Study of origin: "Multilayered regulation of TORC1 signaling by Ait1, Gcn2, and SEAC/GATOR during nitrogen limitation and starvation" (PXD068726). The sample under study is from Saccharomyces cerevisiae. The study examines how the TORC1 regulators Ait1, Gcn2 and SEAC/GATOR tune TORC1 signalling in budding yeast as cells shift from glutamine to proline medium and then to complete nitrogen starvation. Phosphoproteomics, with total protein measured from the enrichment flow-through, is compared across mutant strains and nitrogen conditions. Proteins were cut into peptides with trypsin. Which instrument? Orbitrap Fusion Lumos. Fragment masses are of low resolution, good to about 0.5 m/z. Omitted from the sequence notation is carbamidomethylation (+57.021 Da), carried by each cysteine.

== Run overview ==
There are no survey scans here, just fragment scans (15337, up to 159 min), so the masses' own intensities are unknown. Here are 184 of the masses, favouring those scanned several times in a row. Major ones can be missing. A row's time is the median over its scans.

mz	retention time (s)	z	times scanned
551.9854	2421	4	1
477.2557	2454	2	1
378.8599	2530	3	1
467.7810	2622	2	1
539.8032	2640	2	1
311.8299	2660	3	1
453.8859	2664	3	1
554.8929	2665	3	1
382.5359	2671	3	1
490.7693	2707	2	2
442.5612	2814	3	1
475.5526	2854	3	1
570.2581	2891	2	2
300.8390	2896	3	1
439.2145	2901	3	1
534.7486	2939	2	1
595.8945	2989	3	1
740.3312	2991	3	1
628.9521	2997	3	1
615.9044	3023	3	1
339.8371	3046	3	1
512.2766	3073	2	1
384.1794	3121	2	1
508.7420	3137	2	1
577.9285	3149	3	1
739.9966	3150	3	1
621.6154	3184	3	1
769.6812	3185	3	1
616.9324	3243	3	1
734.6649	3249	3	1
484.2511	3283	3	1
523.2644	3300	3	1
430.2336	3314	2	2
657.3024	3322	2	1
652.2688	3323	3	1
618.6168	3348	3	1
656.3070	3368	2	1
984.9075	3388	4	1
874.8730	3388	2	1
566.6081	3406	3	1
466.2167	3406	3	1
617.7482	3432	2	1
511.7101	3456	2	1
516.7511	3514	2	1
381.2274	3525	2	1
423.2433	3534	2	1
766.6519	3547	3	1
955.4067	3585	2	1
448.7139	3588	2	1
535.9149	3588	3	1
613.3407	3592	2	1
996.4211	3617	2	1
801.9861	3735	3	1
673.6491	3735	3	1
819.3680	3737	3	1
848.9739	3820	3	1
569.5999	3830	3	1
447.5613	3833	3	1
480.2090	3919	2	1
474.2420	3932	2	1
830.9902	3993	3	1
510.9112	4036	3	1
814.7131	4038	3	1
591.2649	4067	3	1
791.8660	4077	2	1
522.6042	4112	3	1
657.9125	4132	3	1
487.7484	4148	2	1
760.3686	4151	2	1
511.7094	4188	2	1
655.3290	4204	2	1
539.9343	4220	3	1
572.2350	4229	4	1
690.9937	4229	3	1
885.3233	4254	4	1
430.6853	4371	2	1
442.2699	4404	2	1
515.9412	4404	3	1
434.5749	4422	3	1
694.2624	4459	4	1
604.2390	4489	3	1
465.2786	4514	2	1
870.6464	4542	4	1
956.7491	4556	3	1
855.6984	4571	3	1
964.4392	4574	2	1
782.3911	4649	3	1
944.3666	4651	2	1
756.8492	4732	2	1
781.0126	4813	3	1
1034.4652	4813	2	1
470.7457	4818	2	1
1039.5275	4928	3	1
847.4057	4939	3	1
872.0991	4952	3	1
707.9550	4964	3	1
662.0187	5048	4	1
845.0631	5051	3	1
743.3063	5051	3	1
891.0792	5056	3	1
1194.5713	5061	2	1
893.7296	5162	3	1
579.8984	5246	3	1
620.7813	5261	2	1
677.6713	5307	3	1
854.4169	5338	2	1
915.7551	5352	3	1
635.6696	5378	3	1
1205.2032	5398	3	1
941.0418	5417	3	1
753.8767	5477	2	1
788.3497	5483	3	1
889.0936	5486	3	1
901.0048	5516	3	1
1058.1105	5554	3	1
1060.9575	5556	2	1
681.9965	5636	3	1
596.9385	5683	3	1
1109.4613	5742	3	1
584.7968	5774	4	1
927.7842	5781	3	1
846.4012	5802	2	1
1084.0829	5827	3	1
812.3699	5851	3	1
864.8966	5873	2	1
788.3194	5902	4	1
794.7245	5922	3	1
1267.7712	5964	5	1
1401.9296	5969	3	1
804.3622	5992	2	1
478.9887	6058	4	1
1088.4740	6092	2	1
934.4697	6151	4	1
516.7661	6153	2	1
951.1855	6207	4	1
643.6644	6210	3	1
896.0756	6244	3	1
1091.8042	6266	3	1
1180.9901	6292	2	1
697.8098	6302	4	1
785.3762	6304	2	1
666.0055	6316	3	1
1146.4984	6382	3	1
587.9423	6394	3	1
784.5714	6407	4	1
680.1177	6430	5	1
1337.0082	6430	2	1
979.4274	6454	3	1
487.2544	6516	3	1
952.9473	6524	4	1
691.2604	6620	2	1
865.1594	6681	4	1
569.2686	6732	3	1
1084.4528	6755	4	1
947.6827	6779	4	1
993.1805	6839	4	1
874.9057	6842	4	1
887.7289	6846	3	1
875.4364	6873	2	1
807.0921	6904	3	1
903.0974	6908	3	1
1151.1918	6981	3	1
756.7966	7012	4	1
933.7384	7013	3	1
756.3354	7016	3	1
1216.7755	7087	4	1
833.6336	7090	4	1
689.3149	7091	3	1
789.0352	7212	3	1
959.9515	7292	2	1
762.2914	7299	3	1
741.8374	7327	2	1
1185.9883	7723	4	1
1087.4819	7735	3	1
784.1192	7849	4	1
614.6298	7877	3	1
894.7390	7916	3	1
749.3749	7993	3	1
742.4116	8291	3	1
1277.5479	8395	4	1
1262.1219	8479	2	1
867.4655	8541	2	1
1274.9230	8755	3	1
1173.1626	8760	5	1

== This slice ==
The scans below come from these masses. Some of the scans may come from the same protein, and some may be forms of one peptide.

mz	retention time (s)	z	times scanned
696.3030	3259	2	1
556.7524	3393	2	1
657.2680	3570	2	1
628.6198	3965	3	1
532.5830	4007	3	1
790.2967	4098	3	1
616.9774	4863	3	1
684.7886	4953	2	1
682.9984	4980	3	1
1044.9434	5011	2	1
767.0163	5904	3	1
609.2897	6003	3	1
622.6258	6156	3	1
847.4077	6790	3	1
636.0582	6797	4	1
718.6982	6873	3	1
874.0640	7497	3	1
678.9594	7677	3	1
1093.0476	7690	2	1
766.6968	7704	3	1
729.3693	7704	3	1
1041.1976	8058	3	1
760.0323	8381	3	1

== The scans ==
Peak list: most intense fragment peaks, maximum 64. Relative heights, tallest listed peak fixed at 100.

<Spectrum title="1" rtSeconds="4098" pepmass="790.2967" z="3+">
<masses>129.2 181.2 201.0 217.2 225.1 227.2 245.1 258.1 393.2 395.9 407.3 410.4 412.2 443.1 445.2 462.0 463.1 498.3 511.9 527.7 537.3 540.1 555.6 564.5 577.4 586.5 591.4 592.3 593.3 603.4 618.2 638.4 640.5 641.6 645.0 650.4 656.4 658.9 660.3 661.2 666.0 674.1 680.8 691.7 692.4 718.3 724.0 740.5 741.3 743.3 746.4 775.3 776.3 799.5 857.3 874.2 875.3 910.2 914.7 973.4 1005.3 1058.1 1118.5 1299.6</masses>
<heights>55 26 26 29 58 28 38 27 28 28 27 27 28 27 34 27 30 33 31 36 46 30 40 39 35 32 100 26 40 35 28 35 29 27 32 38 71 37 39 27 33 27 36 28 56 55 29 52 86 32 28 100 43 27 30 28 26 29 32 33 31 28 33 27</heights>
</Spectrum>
Peptide candidates:
- HSVSSGTSNS[Phospho]EDEVDS[Phospho]PSMEK 85%
- HSVSSGTS[Phospho]NSEDEVDS[Phospho]PSMEK 10%
Same sequence; the site is what is uncertain.
Fragment annotation (first sequence): [(591.4, "y5"), (775.3, "y7-H3PO4"), (656.4, "b7"), (225.1, "b2"), (129.2, "y1-H2O"), (537.3, "b6-H2O"), (776.3, "y7-H3PO4 iso1"), (650.4, "b13-H3PO4++"), (577.4, "b11++"), (498.3, "b5"), (743.3, "b8"), (857.3, "y14++ or b9"), (393.2, "b4-H2O"), (258.1, "y2-H2O"), (407.3, "y3"), (1299.6, "b13-H3PO4"), (592.3, "y5 iso1")]

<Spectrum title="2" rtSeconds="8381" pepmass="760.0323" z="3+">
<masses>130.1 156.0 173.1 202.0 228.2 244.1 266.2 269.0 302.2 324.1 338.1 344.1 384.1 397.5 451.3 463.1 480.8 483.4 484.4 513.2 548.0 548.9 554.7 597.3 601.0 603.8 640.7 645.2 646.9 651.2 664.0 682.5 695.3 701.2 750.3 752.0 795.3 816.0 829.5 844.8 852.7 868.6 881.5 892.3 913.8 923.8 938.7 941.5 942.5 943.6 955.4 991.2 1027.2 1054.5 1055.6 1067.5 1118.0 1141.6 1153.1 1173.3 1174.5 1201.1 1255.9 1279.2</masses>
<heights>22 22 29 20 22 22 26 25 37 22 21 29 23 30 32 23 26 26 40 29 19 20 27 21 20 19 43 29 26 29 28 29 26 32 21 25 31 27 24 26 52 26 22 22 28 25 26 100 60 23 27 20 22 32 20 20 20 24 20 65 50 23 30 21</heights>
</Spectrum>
Peptide candidates:
- EAT[Phospho]GQDEVLNSITNELSHIK 80%
- EATGQDEVLNS[Phospho]ITNELSHIK 10%
Same sequence; the site is what is uncertain.
Fragment annotation (first sequence): [(941.5, "y8 or b17++"), (484.4, "y4"), (1054.5, "y9"), (1255.9, "y11"), (397.5, "y3"), (173.1, "a2"), (682.5, "b6"), (1141.6, "y10"), (597.3, "y5"), (1055.6, "y9 iso1")]

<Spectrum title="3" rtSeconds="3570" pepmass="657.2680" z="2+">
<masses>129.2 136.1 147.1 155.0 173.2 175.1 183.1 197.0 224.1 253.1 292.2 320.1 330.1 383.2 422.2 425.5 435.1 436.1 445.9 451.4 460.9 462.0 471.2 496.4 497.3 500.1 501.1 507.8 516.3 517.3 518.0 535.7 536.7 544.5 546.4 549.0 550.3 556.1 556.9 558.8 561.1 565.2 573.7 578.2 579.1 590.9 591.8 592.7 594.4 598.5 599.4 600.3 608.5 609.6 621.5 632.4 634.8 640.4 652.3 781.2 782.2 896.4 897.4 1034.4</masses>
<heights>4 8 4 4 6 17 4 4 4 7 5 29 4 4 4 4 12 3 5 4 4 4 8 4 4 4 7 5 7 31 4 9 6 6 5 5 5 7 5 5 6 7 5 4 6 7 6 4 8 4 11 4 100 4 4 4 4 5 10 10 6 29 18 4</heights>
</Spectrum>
Peptide candidates:
- S[Phospho]IHDESNFER 99%
Fragment annotation: [(608.5, "parent-H3PO4++"), (517.3, "y8++"), (896.4, "y7"), (320.1, "b3-H3PO4"), (897.4, "y7 iso1"), (175.1, "y1"), (435.1, "b4-H3PO4"), (781.2, "y6"), (652.3, "y5"), (565.2, "y4"), (253.1, "a2"), (782.2, "y6 iso1"), (183.1, "b2-H3PO4"), (436.1, "b4-H3PO4 iso1")]

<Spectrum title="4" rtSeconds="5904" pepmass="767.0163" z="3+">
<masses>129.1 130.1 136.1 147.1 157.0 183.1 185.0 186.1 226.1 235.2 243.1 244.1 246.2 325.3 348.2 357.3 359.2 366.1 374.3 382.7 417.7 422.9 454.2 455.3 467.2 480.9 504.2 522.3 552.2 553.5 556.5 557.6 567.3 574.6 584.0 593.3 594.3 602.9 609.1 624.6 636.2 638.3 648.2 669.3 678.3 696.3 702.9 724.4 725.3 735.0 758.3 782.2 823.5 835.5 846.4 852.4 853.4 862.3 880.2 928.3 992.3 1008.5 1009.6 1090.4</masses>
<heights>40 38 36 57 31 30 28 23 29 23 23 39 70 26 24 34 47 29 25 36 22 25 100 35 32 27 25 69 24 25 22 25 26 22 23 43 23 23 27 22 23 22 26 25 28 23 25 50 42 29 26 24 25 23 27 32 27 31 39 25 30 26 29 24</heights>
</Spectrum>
Peptide candidates:
- S[Phospho]NTGEHSSPLNENQMAYIVK 40%
- SNT[Phospho]GEHSSPLNENQMAYIVK 35%
- SNTGEHSS[Phospho]PLNENQMAYIVK 15%
- SNTGEHS[Phospho]SPLNENQMAYIVK 10%
Same sequence; the site is what is uncertain.
Fragment annotation (first sequence): [(246.2, "y2"), (522.3, "y4"), (147.1, "y1"), (724.4, "y6"), (359.2, "y3"), (593.3, "y5"), (129.1, "y1-H2O"), (880.2, "b8"), (136.1, "imm Y"), (852.4, "y7"), (862.3, "b8-H2O"), (1009.6, "y18++"), (1090.4, "b10"), (782.2, "b8-H3PO4"), (348.2, "b7-H3PO4++"), (602.9, "b11++")]

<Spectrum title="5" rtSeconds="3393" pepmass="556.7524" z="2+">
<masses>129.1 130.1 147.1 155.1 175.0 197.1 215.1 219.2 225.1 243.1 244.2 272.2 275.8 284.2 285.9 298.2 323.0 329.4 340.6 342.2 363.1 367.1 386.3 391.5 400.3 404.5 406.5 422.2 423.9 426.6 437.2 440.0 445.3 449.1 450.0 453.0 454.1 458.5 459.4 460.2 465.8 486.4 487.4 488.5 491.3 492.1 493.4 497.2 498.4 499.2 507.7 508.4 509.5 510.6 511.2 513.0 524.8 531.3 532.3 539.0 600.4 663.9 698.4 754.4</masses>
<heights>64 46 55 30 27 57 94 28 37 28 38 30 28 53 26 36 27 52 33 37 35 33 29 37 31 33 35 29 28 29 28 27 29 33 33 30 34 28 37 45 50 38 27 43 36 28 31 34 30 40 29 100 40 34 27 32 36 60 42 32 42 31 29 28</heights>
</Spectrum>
Peptide candidates:
- ELATS[Phospho]PASEK 95%
Fragment annotation: [(215.1, "a2"), (129.1, "y1-H2O"), (531.3, "y5"), (147.1, "y1"), (600.4, "y6-H3PO4"), (225.1, "b2-H2O"), (363.1, "y3"), (400.3, "y7++"), (507.7, "parent-H3PO4++"), (698.4, "y6"), (243.1, "b2")]

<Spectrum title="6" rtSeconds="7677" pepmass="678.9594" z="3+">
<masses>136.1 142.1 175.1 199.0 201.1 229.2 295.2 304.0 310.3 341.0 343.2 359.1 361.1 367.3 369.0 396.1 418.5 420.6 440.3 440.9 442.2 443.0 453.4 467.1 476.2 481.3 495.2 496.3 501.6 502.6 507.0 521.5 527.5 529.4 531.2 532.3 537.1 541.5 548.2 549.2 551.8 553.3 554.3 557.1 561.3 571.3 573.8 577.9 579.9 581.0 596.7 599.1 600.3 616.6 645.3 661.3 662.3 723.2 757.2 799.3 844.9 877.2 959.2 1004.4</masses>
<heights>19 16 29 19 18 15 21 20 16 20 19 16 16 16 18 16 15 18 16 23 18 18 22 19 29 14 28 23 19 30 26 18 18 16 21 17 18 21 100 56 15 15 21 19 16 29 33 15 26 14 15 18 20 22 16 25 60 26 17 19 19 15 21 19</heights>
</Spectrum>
Peptide candidates:
- AYS[Phospho]GDISAADDNLNPFER 70%
- AYSGDIS[Phospho]AADDNLNPFER 10%
- AY[Phospho]SGDISAADDNLNPFER 10%
Same sequence; the site is what is uncertain.
Fragment annotation (first sequence): [(548.2, "y4"), (662.3, "y5"), (573.8, "b11++"), (476.2, "b5-H3PO4"), (175.1, "y1"), (531.2, "y4-NH3"), (304.0, "y2 or b3-H3PO4"), (1004.4, "y8"), (136.1, "imm Y"), (361.1, "b4-H3PO4"), (645.3, "y5-NH3")]

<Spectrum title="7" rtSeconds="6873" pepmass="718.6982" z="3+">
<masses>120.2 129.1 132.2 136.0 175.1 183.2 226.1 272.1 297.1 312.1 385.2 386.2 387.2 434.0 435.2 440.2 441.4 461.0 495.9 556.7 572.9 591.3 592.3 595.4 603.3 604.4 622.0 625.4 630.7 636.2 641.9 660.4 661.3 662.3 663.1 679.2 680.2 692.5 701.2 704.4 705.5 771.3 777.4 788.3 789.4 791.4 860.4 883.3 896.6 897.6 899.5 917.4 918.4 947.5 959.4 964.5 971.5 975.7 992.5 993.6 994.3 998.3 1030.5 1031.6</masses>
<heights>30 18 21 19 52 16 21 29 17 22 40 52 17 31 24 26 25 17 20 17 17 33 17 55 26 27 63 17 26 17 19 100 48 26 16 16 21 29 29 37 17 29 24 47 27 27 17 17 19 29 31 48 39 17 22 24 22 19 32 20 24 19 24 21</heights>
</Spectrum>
Peptide candidates:
- RSSFLLSSNPTDSS[Phospho]PIPLR 85%
- RSSFLLSSNPTDS[Phospho]SPIPLR 10%
Same sequence; the site is what is uncertain.
Fragment annotation (first sequence): [(595.4, "y5"), (175.1, "y1"), (385.2, "y3"), (704.4, "b6"), (591.3, "b5"), (992.5, "b9"), (771.3, "b14-H2O++"), (791.4, "b7"), (964.5, "y8"), (226.1, "b2-H2O"), (993.6, "b9 iso1"), (129.1, "a1"), (705.5, "b6 iso1"), (860.4, "b8-H2O"), (592.3, "b5 iso1")]

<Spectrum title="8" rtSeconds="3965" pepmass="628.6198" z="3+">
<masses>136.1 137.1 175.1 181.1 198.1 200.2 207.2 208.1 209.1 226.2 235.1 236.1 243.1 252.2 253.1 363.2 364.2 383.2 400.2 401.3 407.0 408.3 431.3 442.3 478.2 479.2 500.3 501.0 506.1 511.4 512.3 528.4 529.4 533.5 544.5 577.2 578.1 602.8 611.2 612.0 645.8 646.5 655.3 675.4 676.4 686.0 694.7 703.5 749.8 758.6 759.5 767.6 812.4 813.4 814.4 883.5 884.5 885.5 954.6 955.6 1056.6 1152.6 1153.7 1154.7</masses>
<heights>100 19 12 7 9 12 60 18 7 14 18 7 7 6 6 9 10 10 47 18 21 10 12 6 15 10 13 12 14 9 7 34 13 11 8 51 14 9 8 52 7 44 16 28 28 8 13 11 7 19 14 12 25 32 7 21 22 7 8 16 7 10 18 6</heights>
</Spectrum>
Peptide candidates:
- YAQNSS[Phospho]PTAAHFQPQR isolated at M+1 90%
- YAQNS[Phospho]SPTAAHFQPQR isolated at M+1 5%
Same sequence; the site is what is uncertain.
Fragment annotation (first sequence): [(136.1, "imm Y"), (207.2, "a2"), (577.2, "y10++"), (400.2, "y3"), (528.4, "y9++ or y4"), (675.4, "y5"), (812.4, "y6"), (407.0, "y6++"), (883.5, "y7"), (235.1, "b2"), (401.3, "y3 iso1"), (478.2, "y8++"), (501.0, "b9++"), (175.1, "y1"), (383.2, "y3-NH3"), (1152.6, "y10"), (363.2, "b3"), (954.6, "y8"), (442.3, "y7++")]

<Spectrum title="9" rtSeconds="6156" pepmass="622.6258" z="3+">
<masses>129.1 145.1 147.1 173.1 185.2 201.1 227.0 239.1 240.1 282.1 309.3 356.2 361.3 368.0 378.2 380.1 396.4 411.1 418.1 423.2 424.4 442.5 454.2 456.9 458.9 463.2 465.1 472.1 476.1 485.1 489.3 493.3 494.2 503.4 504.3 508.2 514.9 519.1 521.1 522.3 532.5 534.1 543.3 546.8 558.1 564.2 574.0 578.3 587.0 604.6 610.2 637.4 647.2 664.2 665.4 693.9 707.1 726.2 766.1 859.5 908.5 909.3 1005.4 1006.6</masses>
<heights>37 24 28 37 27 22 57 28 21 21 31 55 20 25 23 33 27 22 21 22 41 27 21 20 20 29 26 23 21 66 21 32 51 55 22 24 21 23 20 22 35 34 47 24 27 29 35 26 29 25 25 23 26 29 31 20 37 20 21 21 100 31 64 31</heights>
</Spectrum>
Peptide candidates:
- TALS[Phospho]VGT[Phospho]APPFSTNSKK 85%
- another sequence or form 15%
Fragment annotation: [(908.5, "y8"), (1005.4, "y9"), (503.4, "y9++"), (173.1, "b2"), (129.1, "y1-H2O"), (707.1, "y13++"), (909.3, "y8 iso1"), (1006.6, "y9 iso1"), (664.2, "y6"), (147.1, "y1"), (647.2, "y6-NH3 or b13-H3PO4++"), (145.1, "a2"), (472.1, "y13+++"), (454.2, "b5-H3PO4"), (476.1, "y4")]

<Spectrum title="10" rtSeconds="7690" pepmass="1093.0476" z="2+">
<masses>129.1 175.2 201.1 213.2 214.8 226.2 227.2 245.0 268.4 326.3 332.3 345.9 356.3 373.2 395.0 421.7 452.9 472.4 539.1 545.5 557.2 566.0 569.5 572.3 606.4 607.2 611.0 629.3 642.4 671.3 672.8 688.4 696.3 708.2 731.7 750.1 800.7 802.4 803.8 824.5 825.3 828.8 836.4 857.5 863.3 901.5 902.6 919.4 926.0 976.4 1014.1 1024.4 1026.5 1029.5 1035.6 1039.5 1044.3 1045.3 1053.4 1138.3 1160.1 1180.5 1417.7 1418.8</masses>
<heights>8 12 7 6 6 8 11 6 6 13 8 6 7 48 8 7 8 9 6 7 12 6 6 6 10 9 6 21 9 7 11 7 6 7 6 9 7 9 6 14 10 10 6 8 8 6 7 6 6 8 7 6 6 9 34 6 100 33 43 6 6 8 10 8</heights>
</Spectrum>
Peptide candidates: no peptide assigned

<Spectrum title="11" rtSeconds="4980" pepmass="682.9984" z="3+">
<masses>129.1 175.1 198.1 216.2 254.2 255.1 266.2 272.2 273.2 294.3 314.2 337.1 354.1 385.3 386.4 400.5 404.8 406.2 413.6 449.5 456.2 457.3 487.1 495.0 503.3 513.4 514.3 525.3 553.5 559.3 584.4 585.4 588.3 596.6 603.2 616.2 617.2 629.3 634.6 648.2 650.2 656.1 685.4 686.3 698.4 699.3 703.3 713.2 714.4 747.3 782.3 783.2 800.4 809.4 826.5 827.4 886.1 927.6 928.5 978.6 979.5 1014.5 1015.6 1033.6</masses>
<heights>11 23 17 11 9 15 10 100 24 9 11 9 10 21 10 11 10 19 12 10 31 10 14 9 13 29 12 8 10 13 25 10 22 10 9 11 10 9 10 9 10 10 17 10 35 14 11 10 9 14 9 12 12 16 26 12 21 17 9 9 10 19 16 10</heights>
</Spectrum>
Peptide candidates:
- QPQS[Phospho]PLSSQSTQNQAIPR 95%
Fragment annotation: [(272.2, "y2"), (698.4, "y6"), (456.2, "y4"), (826.5, "y7"), (584.4, "y5"), (175.1, "y1"), (385.3, "y3"), (1014.5, "y9"), (927.6, "y8"), (198.1, "a2"), (809.4, "y7-NH3"), (255.1, "y2-NH3"), (699.3, "y6 iso1"), (827.4, "y7 iso1"), (783.2, "b15-H3PO4++"), (800.4, "b7-H2O"), (703.3, "a6"), (585.4, "y5 iso1"), (354.1, "b3"), (457.3, "y4 iso1"), (254.2, "y2-H2O"), (928.5, "y8 iso1")]

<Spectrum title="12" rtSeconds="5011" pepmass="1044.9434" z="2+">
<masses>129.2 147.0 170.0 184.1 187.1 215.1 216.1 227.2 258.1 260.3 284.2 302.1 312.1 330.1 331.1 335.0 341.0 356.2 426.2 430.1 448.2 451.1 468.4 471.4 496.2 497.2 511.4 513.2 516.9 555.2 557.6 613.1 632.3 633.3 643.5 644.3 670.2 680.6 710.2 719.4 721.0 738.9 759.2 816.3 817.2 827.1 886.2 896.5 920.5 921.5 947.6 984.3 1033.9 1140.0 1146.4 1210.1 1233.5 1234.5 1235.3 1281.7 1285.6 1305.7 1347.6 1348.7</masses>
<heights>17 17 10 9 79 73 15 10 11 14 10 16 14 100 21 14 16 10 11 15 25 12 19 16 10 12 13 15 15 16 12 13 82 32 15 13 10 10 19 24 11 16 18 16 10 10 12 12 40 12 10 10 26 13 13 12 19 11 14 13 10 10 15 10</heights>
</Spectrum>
Peptide candidates:
- DVDVSGANS[Phospho]DENSSPSSTIK 50%
- DVDVSGANSDENS[Phospho]SPSSTIK 25%
- DVDVSGANSDENSS[Phospho]PSSTIK 10%
- DVDVS[Phospho]GANSDENSSPSSTIK 10%
Same sequence; the site is what is uncertain.
Fragment annotation (first sequence): [(330.1, "b3"), (632.3, "y6"), (187.1, "a2"), (215.1, "b2"), (920.5, "y9"), (633.3, "y6 iso1"), (448.2, "y4"), (719.4, "y7"), (1233.5, "y12-H3PO4"), (147.0, "y1"), (129.2, "y1-H2O"), (302.1, "a3"), (555.2, "b6-H2O"), (1347.6, "y13-H3PO4"), (260.3, "y2"), (312.1, "b3-H2O"), (644.3, "b7"), (921.5, "y9 iso1"), (1234.5, "y12-H3PO4 iso1"), (1348.7, "y13-H3PO4 iso1")]

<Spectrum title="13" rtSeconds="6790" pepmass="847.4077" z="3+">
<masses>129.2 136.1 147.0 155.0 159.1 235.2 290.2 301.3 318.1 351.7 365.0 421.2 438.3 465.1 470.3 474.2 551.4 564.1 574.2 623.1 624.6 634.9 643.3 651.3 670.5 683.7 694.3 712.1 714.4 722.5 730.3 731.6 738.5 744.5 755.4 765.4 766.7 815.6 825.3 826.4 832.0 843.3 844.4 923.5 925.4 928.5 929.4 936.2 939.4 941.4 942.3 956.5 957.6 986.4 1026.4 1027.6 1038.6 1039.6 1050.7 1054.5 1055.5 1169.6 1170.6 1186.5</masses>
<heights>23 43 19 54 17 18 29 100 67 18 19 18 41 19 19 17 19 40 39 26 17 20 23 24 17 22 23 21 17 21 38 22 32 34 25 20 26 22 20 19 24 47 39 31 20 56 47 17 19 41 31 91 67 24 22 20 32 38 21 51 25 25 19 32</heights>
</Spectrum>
Peptide candidates:
- SRTNDS[Phospho]SLLPGYMDSATLLHPGK 60%
- SRTNDSS[Phospho]LLPGYMDSATLLHPGK 35%
Same sequence; the site is what is uncertain.
Fragment annotation (first sequence): [(301.3, "y3"), (956.5, "b9-H3PO4"), (957.6, "b9-H3PO4 iso1"), (1054.5, "b9"), (843.3, "b8-H3PO4"), (136.1, "imm Y"), (941.4, "b8"), (438.3, "y4"), (574.2, "b5"), (730.3, "b7-H3PO4"), (1038.6, "y10"), (923.5, "y9"), (942.3, "b8 iso1"), (1055.5, "b9 iso1"), (1169.6, "y11"), (643.3, "b6-H3PO4"), (129.2, "y1-H2O"), (765.4, "y7"), (551.4, "y5"), (1170.6, "y11 iso1"), (939.4, "b17++"), (147.0, "y1"), (421.2, "y4-NH3")]

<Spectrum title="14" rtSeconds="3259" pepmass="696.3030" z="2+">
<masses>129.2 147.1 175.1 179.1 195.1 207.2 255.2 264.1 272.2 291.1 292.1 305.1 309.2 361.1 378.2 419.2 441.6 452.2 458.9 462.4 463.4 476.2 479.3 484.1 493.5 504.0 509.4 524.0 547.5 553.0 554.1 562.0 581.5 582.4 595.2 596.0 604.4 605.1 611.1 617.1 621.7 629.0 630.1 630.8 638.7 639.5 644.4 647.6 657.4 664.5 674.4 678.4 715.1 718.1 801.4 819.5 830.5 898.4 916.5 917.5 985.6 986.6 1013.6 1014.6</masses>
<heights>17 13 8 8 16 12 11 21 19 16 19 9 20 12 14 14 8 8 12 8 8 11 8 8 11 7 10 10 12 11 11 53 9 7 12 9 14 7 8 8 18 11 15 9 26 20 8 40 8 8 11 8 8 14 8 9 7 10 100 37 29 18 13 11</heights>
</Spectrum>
Peptide candidates:
- NGHS[Phospho]PTNGQFPR 99%
Fragment annotation: [(916.5, "y8"), (562.0, "y10-H3PO4++"), (647.6, "parent-H3PO4++"), (917.5, "y8 iso1"), (985.6, "y9-H3PO4"), (309.2, "b3"), (272.2, "y2"), (292.1, "b3-NH3"), (986.6, "y9-H3PO4 iso1"), (291.1, "b3-H2O"), (378.2, "b4-H3PO4"), (604.4, "y5"), (419.2, "y3"), (458.9, "y8++"), (674.4, "b6"), (476.2, "b4"), (255.2, "y2-NH3"), (819.5, "y7"), (801.4, "y7-H2O"), (175.1, "y1"), (611.1, "y10++")]

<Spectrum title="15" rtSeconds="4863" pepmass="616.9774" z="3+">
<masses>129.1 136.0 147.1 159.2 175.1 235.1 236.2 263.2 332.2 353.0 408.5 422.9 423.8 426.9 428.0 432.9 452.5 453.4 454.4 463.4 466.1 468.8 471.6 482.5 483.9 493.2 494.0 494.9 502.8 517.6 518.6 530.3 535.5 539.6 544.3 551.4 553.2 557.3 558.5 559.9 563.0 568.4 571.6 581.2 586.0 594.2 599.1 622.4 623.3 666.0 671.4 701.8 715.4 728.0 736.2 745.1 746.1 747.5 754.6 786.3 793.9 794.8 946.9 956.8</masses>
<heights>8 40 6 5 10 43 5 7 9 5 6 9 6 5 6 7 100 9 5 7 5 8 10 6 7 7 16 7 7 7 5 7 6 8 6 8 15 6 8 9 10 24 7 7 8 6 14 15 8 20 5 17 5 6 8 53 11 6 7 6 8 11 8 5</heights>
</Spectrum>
Peptide candidates:
- YVSASGSIT[Phospho]PPRPPPSR 90%
- YVSASGS[Phospho]ITPPRPPPSR 10%
Same sequence; the site is what is uncertain.
Fragment annotation (first sequence): [(452.5, "y8++"), (235.1, "a2"), (136.0, "imm Y"), (666.0, "y13-H3PO4++"), (701.8, "y14-H3PO4++"), (494.0, "y9-H3PO4++"), (553.2, "y5"), (622.4, "y12-H3PO4++"), (794.8, "b15++ or y16-H3PO4++"), (563.0, "y16+++"), (175.1, "y1"), (332.2, "b3-H2O"), (793.9, "y15++"), (263.2, "b2"), (671.4, "y12++")]

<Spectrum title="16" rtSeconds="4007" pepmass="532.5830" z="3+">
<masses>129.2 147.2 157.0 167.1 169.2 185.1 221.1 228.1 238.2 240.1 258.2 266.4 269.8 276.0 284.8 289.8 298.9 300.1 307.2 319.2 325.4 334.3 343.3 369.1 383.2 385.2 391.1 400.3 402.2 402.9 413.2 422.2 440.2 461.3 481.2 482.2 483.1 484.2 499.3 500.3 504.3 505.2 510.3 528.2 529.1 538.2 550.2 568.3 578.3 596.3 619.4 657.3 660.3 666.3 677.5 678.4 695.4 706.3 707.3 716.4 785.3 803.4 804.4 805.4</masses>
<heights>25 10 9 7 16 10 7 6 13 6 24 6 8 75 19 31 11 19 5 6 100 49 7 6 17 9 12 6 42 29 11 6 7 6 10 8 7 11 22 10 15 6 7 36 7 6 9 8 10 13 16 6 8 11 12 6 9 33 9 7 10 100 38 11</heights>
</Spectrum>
Peptide candidates:
- VKDSS[Phospho]PVPSDLDEK 70%
- VKDS[Phospho]SPVPSDLDEK 25%
Same sequence; the site is what is uncertain.
Fragment annotation (first sequence): [(803.4, "y7"), (276.0, "y2"), (402.2, "y7++"), (804.4, "y7 iso1"), (706.3, "y6"), (129.2, "y1-H2O"), (258.2, "y2-H2O"), (499.3, "b5-H3PO4"), (619.4, "y5"), (504.3, "y4"), (596.3, "b6-H3PO4"), (391.1, "y3"), (413.2, "b4-NH3"), (666.3, "a6"), (578.3, "y11-H3PO4++"), (147.2, "y1"), (695.4, "b7-H3PO4"), (707.3, "y6 iso1"), (343.3, "b3"), (440.2, "b9-H3PO4++"), (716.4, "b13-H2O++"), (505.2, "y4 iso1"), (228.1, "b2")]

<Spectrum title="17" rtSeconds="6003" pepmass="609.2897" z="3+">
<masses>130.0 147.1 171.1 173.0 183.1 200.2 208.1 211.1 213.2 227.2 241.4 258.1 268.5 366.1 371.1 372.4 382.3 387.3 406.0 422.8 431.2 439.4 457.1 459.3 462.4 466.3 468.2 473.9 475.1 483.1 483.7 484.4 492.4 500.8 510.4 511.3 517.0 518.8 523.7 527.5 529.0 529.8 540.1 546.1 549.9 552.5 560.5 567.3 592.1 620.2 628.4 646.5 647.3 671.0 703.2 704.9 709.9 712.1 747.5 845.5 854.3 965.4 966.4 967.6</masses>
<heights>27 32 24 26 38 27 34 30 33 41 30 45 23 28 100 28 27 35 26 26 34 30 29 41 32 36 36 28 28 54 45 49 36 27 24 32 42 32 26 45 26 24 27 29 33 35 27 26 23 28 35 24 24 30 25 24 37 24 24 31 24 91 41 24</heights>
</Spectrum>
Peptide candidates:
- CPLLSGVSS[Phospho]PTNFTHK isolated at M+1 65%
- CPLLSGVS[Phospho]SPTNFTHK isolated at M+1 20%
- another sequence or form 15%
Same sequence; the site is what is uncertain.
Fragment annotation (first sequence): [(371.1, "b3"), (484.4, "b4"), (258.1, "b2"), (549.9, "y9++"), (147.1, "y1"), (540.1, "b10++"), (500.8, "y9-H3PO4++"), (422.8, "y7++"), (646.5, "y5"), (712.1, "b13-H2O++"), (747.5, "y6")]

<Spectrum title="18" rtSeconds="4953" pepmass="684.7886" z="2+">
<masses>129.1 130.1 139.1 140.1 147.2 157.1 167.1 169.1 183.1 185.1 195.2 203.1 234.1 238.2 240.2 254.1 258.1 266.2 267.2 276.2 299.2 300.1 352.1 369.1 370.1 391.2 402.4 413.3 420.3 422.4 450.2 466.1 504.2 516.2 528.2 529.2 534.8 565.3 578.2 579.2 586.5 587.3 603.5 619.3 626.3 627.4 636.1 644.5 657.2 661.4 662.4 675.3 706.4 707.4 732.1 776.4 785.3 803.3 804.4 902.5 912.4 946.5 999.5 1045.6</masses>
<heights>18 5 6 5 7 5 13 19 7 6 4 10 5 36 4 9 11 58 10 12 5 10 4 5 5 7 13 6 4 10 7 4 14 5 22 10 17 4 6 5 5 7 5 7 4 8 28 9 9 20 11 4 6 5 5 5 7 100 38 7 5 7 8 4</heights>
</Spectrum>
Peptide candidates:
- DSS[Phospho]PVPSDLDEK 99%
Fragment annotation: [(803.3, "y7"), (804.4, "y7 iso1"), (636.1, "parent-H3PO4++"), (129.1, "y1-H2O"), (534.8, "y10-H3PO4++"), (504.2, "y4"), (402.4, "y7++"), (276.2, "y2"), (258.1, "y2-H2O"), (203.1, "b2"), (999.5, "y9"), (627.4, "y11++"), (619.3, "y5"), (902.5, "y8"), (147.2, "y1"), (785.3, "y7-H2O"), (391.2, "y3"), (185.1, "b2-H2O"), (706.4, "y6"), (370.1, "b3"), (369.1, "b4-H3PO4"), (352.1, "b3-H2O"), (565.3, "b6-H3PO4")]

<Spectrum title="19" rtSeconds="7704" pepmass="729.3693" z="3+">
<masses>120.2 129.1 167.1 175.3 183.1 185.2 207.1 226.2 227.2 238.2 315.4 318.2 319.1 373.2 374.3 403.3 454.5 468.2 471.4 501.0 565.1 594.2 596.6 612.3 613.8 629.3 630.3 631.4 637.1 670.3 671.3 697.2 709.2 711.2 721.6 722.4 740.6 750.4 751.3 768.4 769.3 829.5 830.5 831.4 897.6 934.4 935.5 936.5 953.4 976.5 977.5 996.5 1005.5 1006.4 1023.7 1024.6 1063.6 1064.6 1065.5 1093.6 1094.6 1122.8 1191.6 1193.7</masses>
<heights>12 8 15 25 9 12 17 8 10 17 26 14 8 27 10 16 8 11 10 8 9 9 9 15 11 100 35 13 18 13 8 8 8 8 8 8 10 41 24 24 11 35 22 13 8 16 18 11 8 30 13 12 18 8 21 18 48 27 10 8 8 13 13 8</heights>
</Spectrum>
Peptide candidates:
- RFS[Phospho]PSLPSAVSFTVPEVER isolated at M+1 95%
Fragment annotation: [(629.3, "y5"), (1063.6, "y9"), (750.4, "b6-H2O"), (630.3, "y5 iso1"), (829.5, "y7"), (976.5, "y8"), (373.2, "b3-H3PO4"), (1064.6, "y9 iso1"), (315.4, "y5++"), (175.3, "y1"), (768.4, "b6"), (830.5, "y7 iso1"), (1005.5, "b9-H2O"), (403.3, "y3"), (934.4, "b8-H2O"), (612.3, "y5-NH3"), (977.5, "y8 iso1"), (1191.6, "b11-H2O"), (120.2, "imm F"), (769.3, "b6 iso1"), (374.3, "b3-H3PO4 iso1"), (1006.4, "b9-H2O iso1"), (709.2, "y13++"), (129.1, "a1")]

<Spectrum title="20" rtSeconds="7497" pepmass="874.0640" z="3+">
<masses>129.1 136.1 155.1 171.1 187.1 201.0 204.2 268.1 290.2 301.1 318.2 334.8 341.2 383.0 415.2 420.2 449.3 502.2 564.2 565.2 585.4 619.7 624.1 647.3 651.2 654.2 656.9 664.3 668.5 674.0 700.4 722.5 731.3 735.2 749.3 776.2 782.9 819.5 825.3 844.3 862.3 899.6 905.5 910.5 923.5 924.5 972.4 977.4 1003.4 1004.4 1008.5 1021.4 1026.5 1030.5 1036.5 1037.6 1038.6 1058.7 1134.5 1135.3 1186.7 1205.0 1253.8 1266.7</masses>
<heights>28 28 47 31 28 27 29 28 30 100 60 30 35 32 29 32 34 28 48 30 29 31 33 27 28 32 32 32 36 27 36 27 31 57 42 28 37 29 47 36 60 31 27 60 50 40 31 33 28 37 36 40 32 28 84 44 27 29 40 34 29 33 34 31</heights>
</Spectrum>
Peptide candidates:
- S[Phospho]RTNDS[Phospho]SLLPGYMDSATLLHPGK 50%
- SRT[Phospho]NDS[Phospho]SLLPGYMDSATLLHPGK 20%
- S[Phospho]RTNDSS[Phospho]LLPGYMDSATLLHPGK 15%
- S[Phospho]RT[Phospho]NDSSLLPGYMDSATLLHPGK 5%
Same sequence; the site is what is uncertain.
Fragment annotation (first sequence): [(301.1, "y3"), (1036.5, "b9-H3PO4"), (923.5, "y9"), (1037.6, "b9-H3PO4 iso1"), (1134.5, "b9"), (1021.4, "b8"), (664.3, "y6"), (654.2, "b5"), (420.2, "y4-H2O"), (585.4, "y11++"), (819.5, "y8-NH3 or b22-H2O+++"), (204.2, "y2"), (187.1, "y2-NH3"), (136.1, "imm Y"), (129.1, "y1-H2O"), (1003.4, "b8-H2O"), (905.5, "y9-H2O")]

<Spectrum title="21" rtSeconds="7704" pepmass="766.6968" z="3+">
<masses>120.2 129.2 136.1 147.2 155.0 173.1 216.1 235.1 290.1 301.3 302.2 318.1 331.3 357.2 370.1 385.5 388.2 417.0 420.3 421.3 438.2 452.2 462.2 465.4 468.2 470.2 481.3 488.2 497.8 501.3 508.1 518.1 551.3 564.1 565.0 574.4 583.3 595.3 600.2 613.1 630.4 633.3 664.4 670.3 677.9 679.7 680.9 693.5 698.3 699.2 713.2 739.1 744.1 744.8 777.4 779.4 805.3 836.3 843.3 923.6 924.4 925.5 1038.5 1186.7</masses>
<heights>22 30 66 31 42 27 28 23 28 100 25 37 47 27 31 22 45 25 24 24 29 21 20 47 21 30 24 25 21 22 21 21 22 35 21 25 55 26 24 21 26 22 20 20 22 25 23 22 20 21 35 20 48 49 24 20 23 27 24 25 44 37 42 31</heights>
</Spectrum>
Peptide candidates:
- TNDSS[Phospho]LLPGYMDSATLLHPGK isolated at M+1 50%
- TNDS[Phospho]SLLPGYMDSATLLHPGK isolated at M+1 45%
Same sequence; the site is what is uncertain.
Fragment annotation (first sequence): [(301.3, "y3"), (136.1, "imm Y"), (744.1, "y14++"), (331.3, "b3"), (1038.5, "y10"), (713.2, "b7-H3PO4"), (147.2, "y1"), (129.2, "y1-H2O"), (438.2, "y4"), (216.1, "b2"), (836.3, "y8"), (630.4, "b11++"), (923.6, "y9"), (600.2, "b6-H3PO4"), (420.3, "y4-H2O"), (551.3, "y5"), (698.3, "b6"), (664.4, "y6")]

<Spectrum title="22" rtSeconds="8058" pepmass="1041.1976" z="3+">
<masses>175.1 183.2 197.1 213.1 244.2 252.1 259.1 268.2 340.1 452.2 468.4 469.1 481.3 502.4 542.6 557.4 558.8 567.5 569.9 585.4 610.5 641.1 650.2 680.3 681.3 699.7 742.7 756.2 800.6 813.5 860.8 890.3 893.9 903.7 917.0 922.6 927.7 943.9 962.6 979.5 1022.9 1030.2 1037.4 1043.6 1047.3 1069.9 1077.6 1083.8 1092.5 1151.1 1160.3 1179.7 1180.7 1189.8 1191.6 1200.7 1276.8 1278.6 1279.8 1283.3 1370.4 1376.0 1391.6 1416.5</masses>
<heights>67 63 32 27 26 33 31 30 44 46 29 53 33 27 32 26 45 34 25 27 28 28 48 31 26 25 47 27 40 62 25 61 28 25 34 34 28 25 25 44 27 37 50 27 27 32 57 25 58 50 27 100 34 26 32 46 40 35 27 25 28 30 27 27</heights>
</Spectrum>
Peptide candidates:
- GGLS[Phospho]PGKSELAPIEESPIVSTTPLIYNDR isolated at M+1 60%
- GGLSPGKS[Phospho]ELAPIEESPIVSTTPLIYNDR isolated at M+1 25%
- another sequence or form 15%
Same sequence; the site is what is uncertain.
Fragment annotation (first sequence): [(1179.7, "y10"), (175.1, "y1"), (890.3, "y7"), (1092.5, "y9"), (1077.6, "b11"), (979.5, "b11-H3PO4"), (1278.6, "y11"), (567.5, "y4"), (1180.7, "y10 iso1"), (680.3, "y5"), (1391.6, "y12"), (1022.9, "y18++"), (1279.8, "y11 iso1"), (1416.5, "b27++"), (1189.8, "b13-H3PO4"), (699.7, "b14-H2O++"), (962.6, "b19-H2O++")]

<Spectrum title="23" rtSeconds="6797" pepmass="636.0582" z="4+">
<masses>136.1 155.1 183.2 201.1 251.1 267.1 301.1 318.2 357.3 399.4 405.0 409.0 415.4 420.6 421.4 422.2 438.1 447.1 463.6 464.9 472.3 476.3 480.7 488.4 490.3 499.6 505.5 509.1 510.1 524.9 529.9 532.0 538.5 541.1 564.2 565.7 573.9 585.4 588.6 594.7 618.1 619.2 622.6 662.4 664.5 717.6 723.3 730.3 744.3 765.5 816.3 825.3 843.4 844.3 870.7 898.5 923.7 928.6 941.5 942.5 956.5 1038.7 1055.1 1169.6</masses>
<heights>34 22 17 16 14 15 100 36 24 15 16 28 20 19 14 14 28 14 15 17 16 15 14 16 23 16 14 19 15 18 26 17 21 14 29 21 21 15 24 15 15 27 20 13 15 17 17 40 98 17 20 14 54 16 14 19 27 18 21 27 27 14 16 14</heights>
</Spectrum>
Peptide candidates:
- SRTNDS[Phospho]SLLPGYMDSATLLHPGK isolated at M+1 40%
- S[Phospho]RTNDSSLLPGYMDSATLLHPGK isolated at M+1 35%
- SRTNDSS[Phospho]LLPGYMDSATLLHPGK isolated at M+1 15%
- SRT[Phospho]NDSSLLPGYMDSATLLHPGK isolated at M+1 10%
Same sequence; the site is what is uncertain.
Fragment annotation (first sequence): [(301.1, "y3"), (744.3, "y14++"), (843.4, "b8-H3PO4"), (730.3, "b7-H3PO4"), (136.1, "imm Y"), (438.1, "y4"), (923.7, "y9"), (956.5, "b9-H3PO4"), (941.5, "b8"), (723.3, "b6-H2O"), (765.5, "y7"), (844.3, "b8-H3PO4 iso1"), (585.4, "y11++"), (664.5, "y6"), (1169.6, "y11"), (1038.7, "y10")]

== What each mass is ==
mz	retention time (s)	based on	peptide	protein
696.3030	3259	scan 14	NGHS[Phospho]PTNGQFPR	CLA4
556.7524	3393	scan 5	ELATS[Phospho]PASEK	PUF3
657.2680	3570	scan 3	S[Phospho]IHDESNFER	CAB3
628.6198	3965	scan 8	YAQNSS[Phospho]PTAAHFQPQR isolated at M+1 (site uncertain)	CLA4
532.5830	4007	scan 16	VKDSS[Phospho]PVPSDLDEK (site uncertain)	AIM3
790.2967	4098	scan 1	HSVSSGTSNS[Phospho]EDEVDS[Phospho]PSMEK (site uncertain)	CAB3
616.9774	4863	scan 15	YVSASGSIT[Phospho]PPRPPPSR (site uncertain)	AIM3
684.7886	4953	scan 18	DSS[Phospho]PVPSDLDEK	AIM3
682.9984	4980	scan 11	QPQS[Phospho]PLSSQSTQNQAIPR	CLA4
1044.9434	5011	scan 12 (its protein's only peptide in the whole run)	DVDVSGANS[Phospho]DENSSPSSTIK (site uncertain)	CTF13 (rests on one peptide)
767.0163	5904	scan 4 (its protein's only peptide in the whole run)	S[Phospho]NTGEHSSPLNENQMAYIVK (site uncertain)	SKM1 (rests on one peptide)
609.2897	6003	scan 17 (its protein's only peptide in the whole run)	CPLLSGVSS[Phospho]PTNFTHK isolated at M+1 (site uncertain)	SKM1 (or a close relative) (rests on one peptide)
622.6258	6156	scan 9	TALS[Phospho]VGT[Phospho]APPFSTNSKK	PUF3
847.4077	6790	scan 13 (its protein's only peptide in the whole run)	SRTNDS[Phospho]SLLPGYMDSATLLHPGK (site uncertain)	IML2 (rests on one peptide)
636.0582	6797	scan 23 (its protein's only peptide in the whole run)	SRTNDS[Phospho]SLLPGYMDSATLLHPGK isolated at M+1 (site uncertain)	IML2 (rests on one peptide)
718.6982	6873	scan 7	RSSFLLSSNPTDSS[Phospho]PIPLR (site uncertain)	KCC4
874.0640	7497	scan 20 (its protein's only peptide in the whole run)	S[Phospho]RTNDS[Phospho]SLLPGYMDSATLLHPGK (site uncertain)	IML2 (rests on one peptide)
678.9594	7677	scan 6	AYS[Phospho]GDISAADDNLNPFER (site uncertain)	AIM3
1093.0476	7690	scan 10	no label	-
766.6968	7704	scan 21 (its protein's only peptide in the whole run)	TNDSS[Phospho]LLPGYMDSATLLHPGK isolated at M+1 (site uncertain)	IML2 (rests on one peptide)
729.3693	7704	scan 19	RFS[Phospho]PSLPSAVSFTVPEVER isolated at M+1	CAB3
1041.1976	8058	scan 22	GGLS[Phospho]PGKSELAPIEESPIVSTTPLIYNDR isolated at M+1 (site uncertain)	KCC4
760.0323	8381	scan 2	EAT[Phospho]GQDEVLNSITNELSHIK (site uncertain)	AIM3

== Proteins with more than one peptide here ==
- Scans 1, 3 and 19: 3 peptides of Coenzyme A biosynthesis protein 3 (CAB3, P36076). These scans cover residues 42-51, 114-132 and 224-244 of its 571 residues.
- Scans 2, 6, 15, 16 and 18: 5 peptides of Altered inheritance of mitochondria protein 3 (AIM3, P38266). These scans cover residues 803-822, 839-869 and 913-930 of its 947 residues.
- Scans 4 and 17: 2 peptides of Serine/threonine-protein kinase SKM1 (SKM1, Q12469). These scans cover residues 117-132 and 470-489 of its 655 residues. 1 of the peptides could also come from a close relative.
- Scans 5 and 9: 2 peptides of mRNA-binding protein PUF3 (PUF3, Q07807). These scans cover residues 83-99 and 559-568 of its 879 residues.
- Scans 7 and 22: 2 peptides of Probable serine/threonine-protein kinase KCC4 (KCC4, P25389). These scans cover residues 426-444 and 672-700 of its 1037 residues.
- Scans 8, 11 and 14: 3 peptides of Serine/threonine-protein kinase CLA4 (CLA4, P48562). These scans cover residues 348-359 and 422-455 of its 842 residues.
- Scans 13, 20, 21 and 23: 2 peptides of Inclusion body clearance protein IML2 (IML2, P47031). These scans cover residues 378-400 of its 731 residues.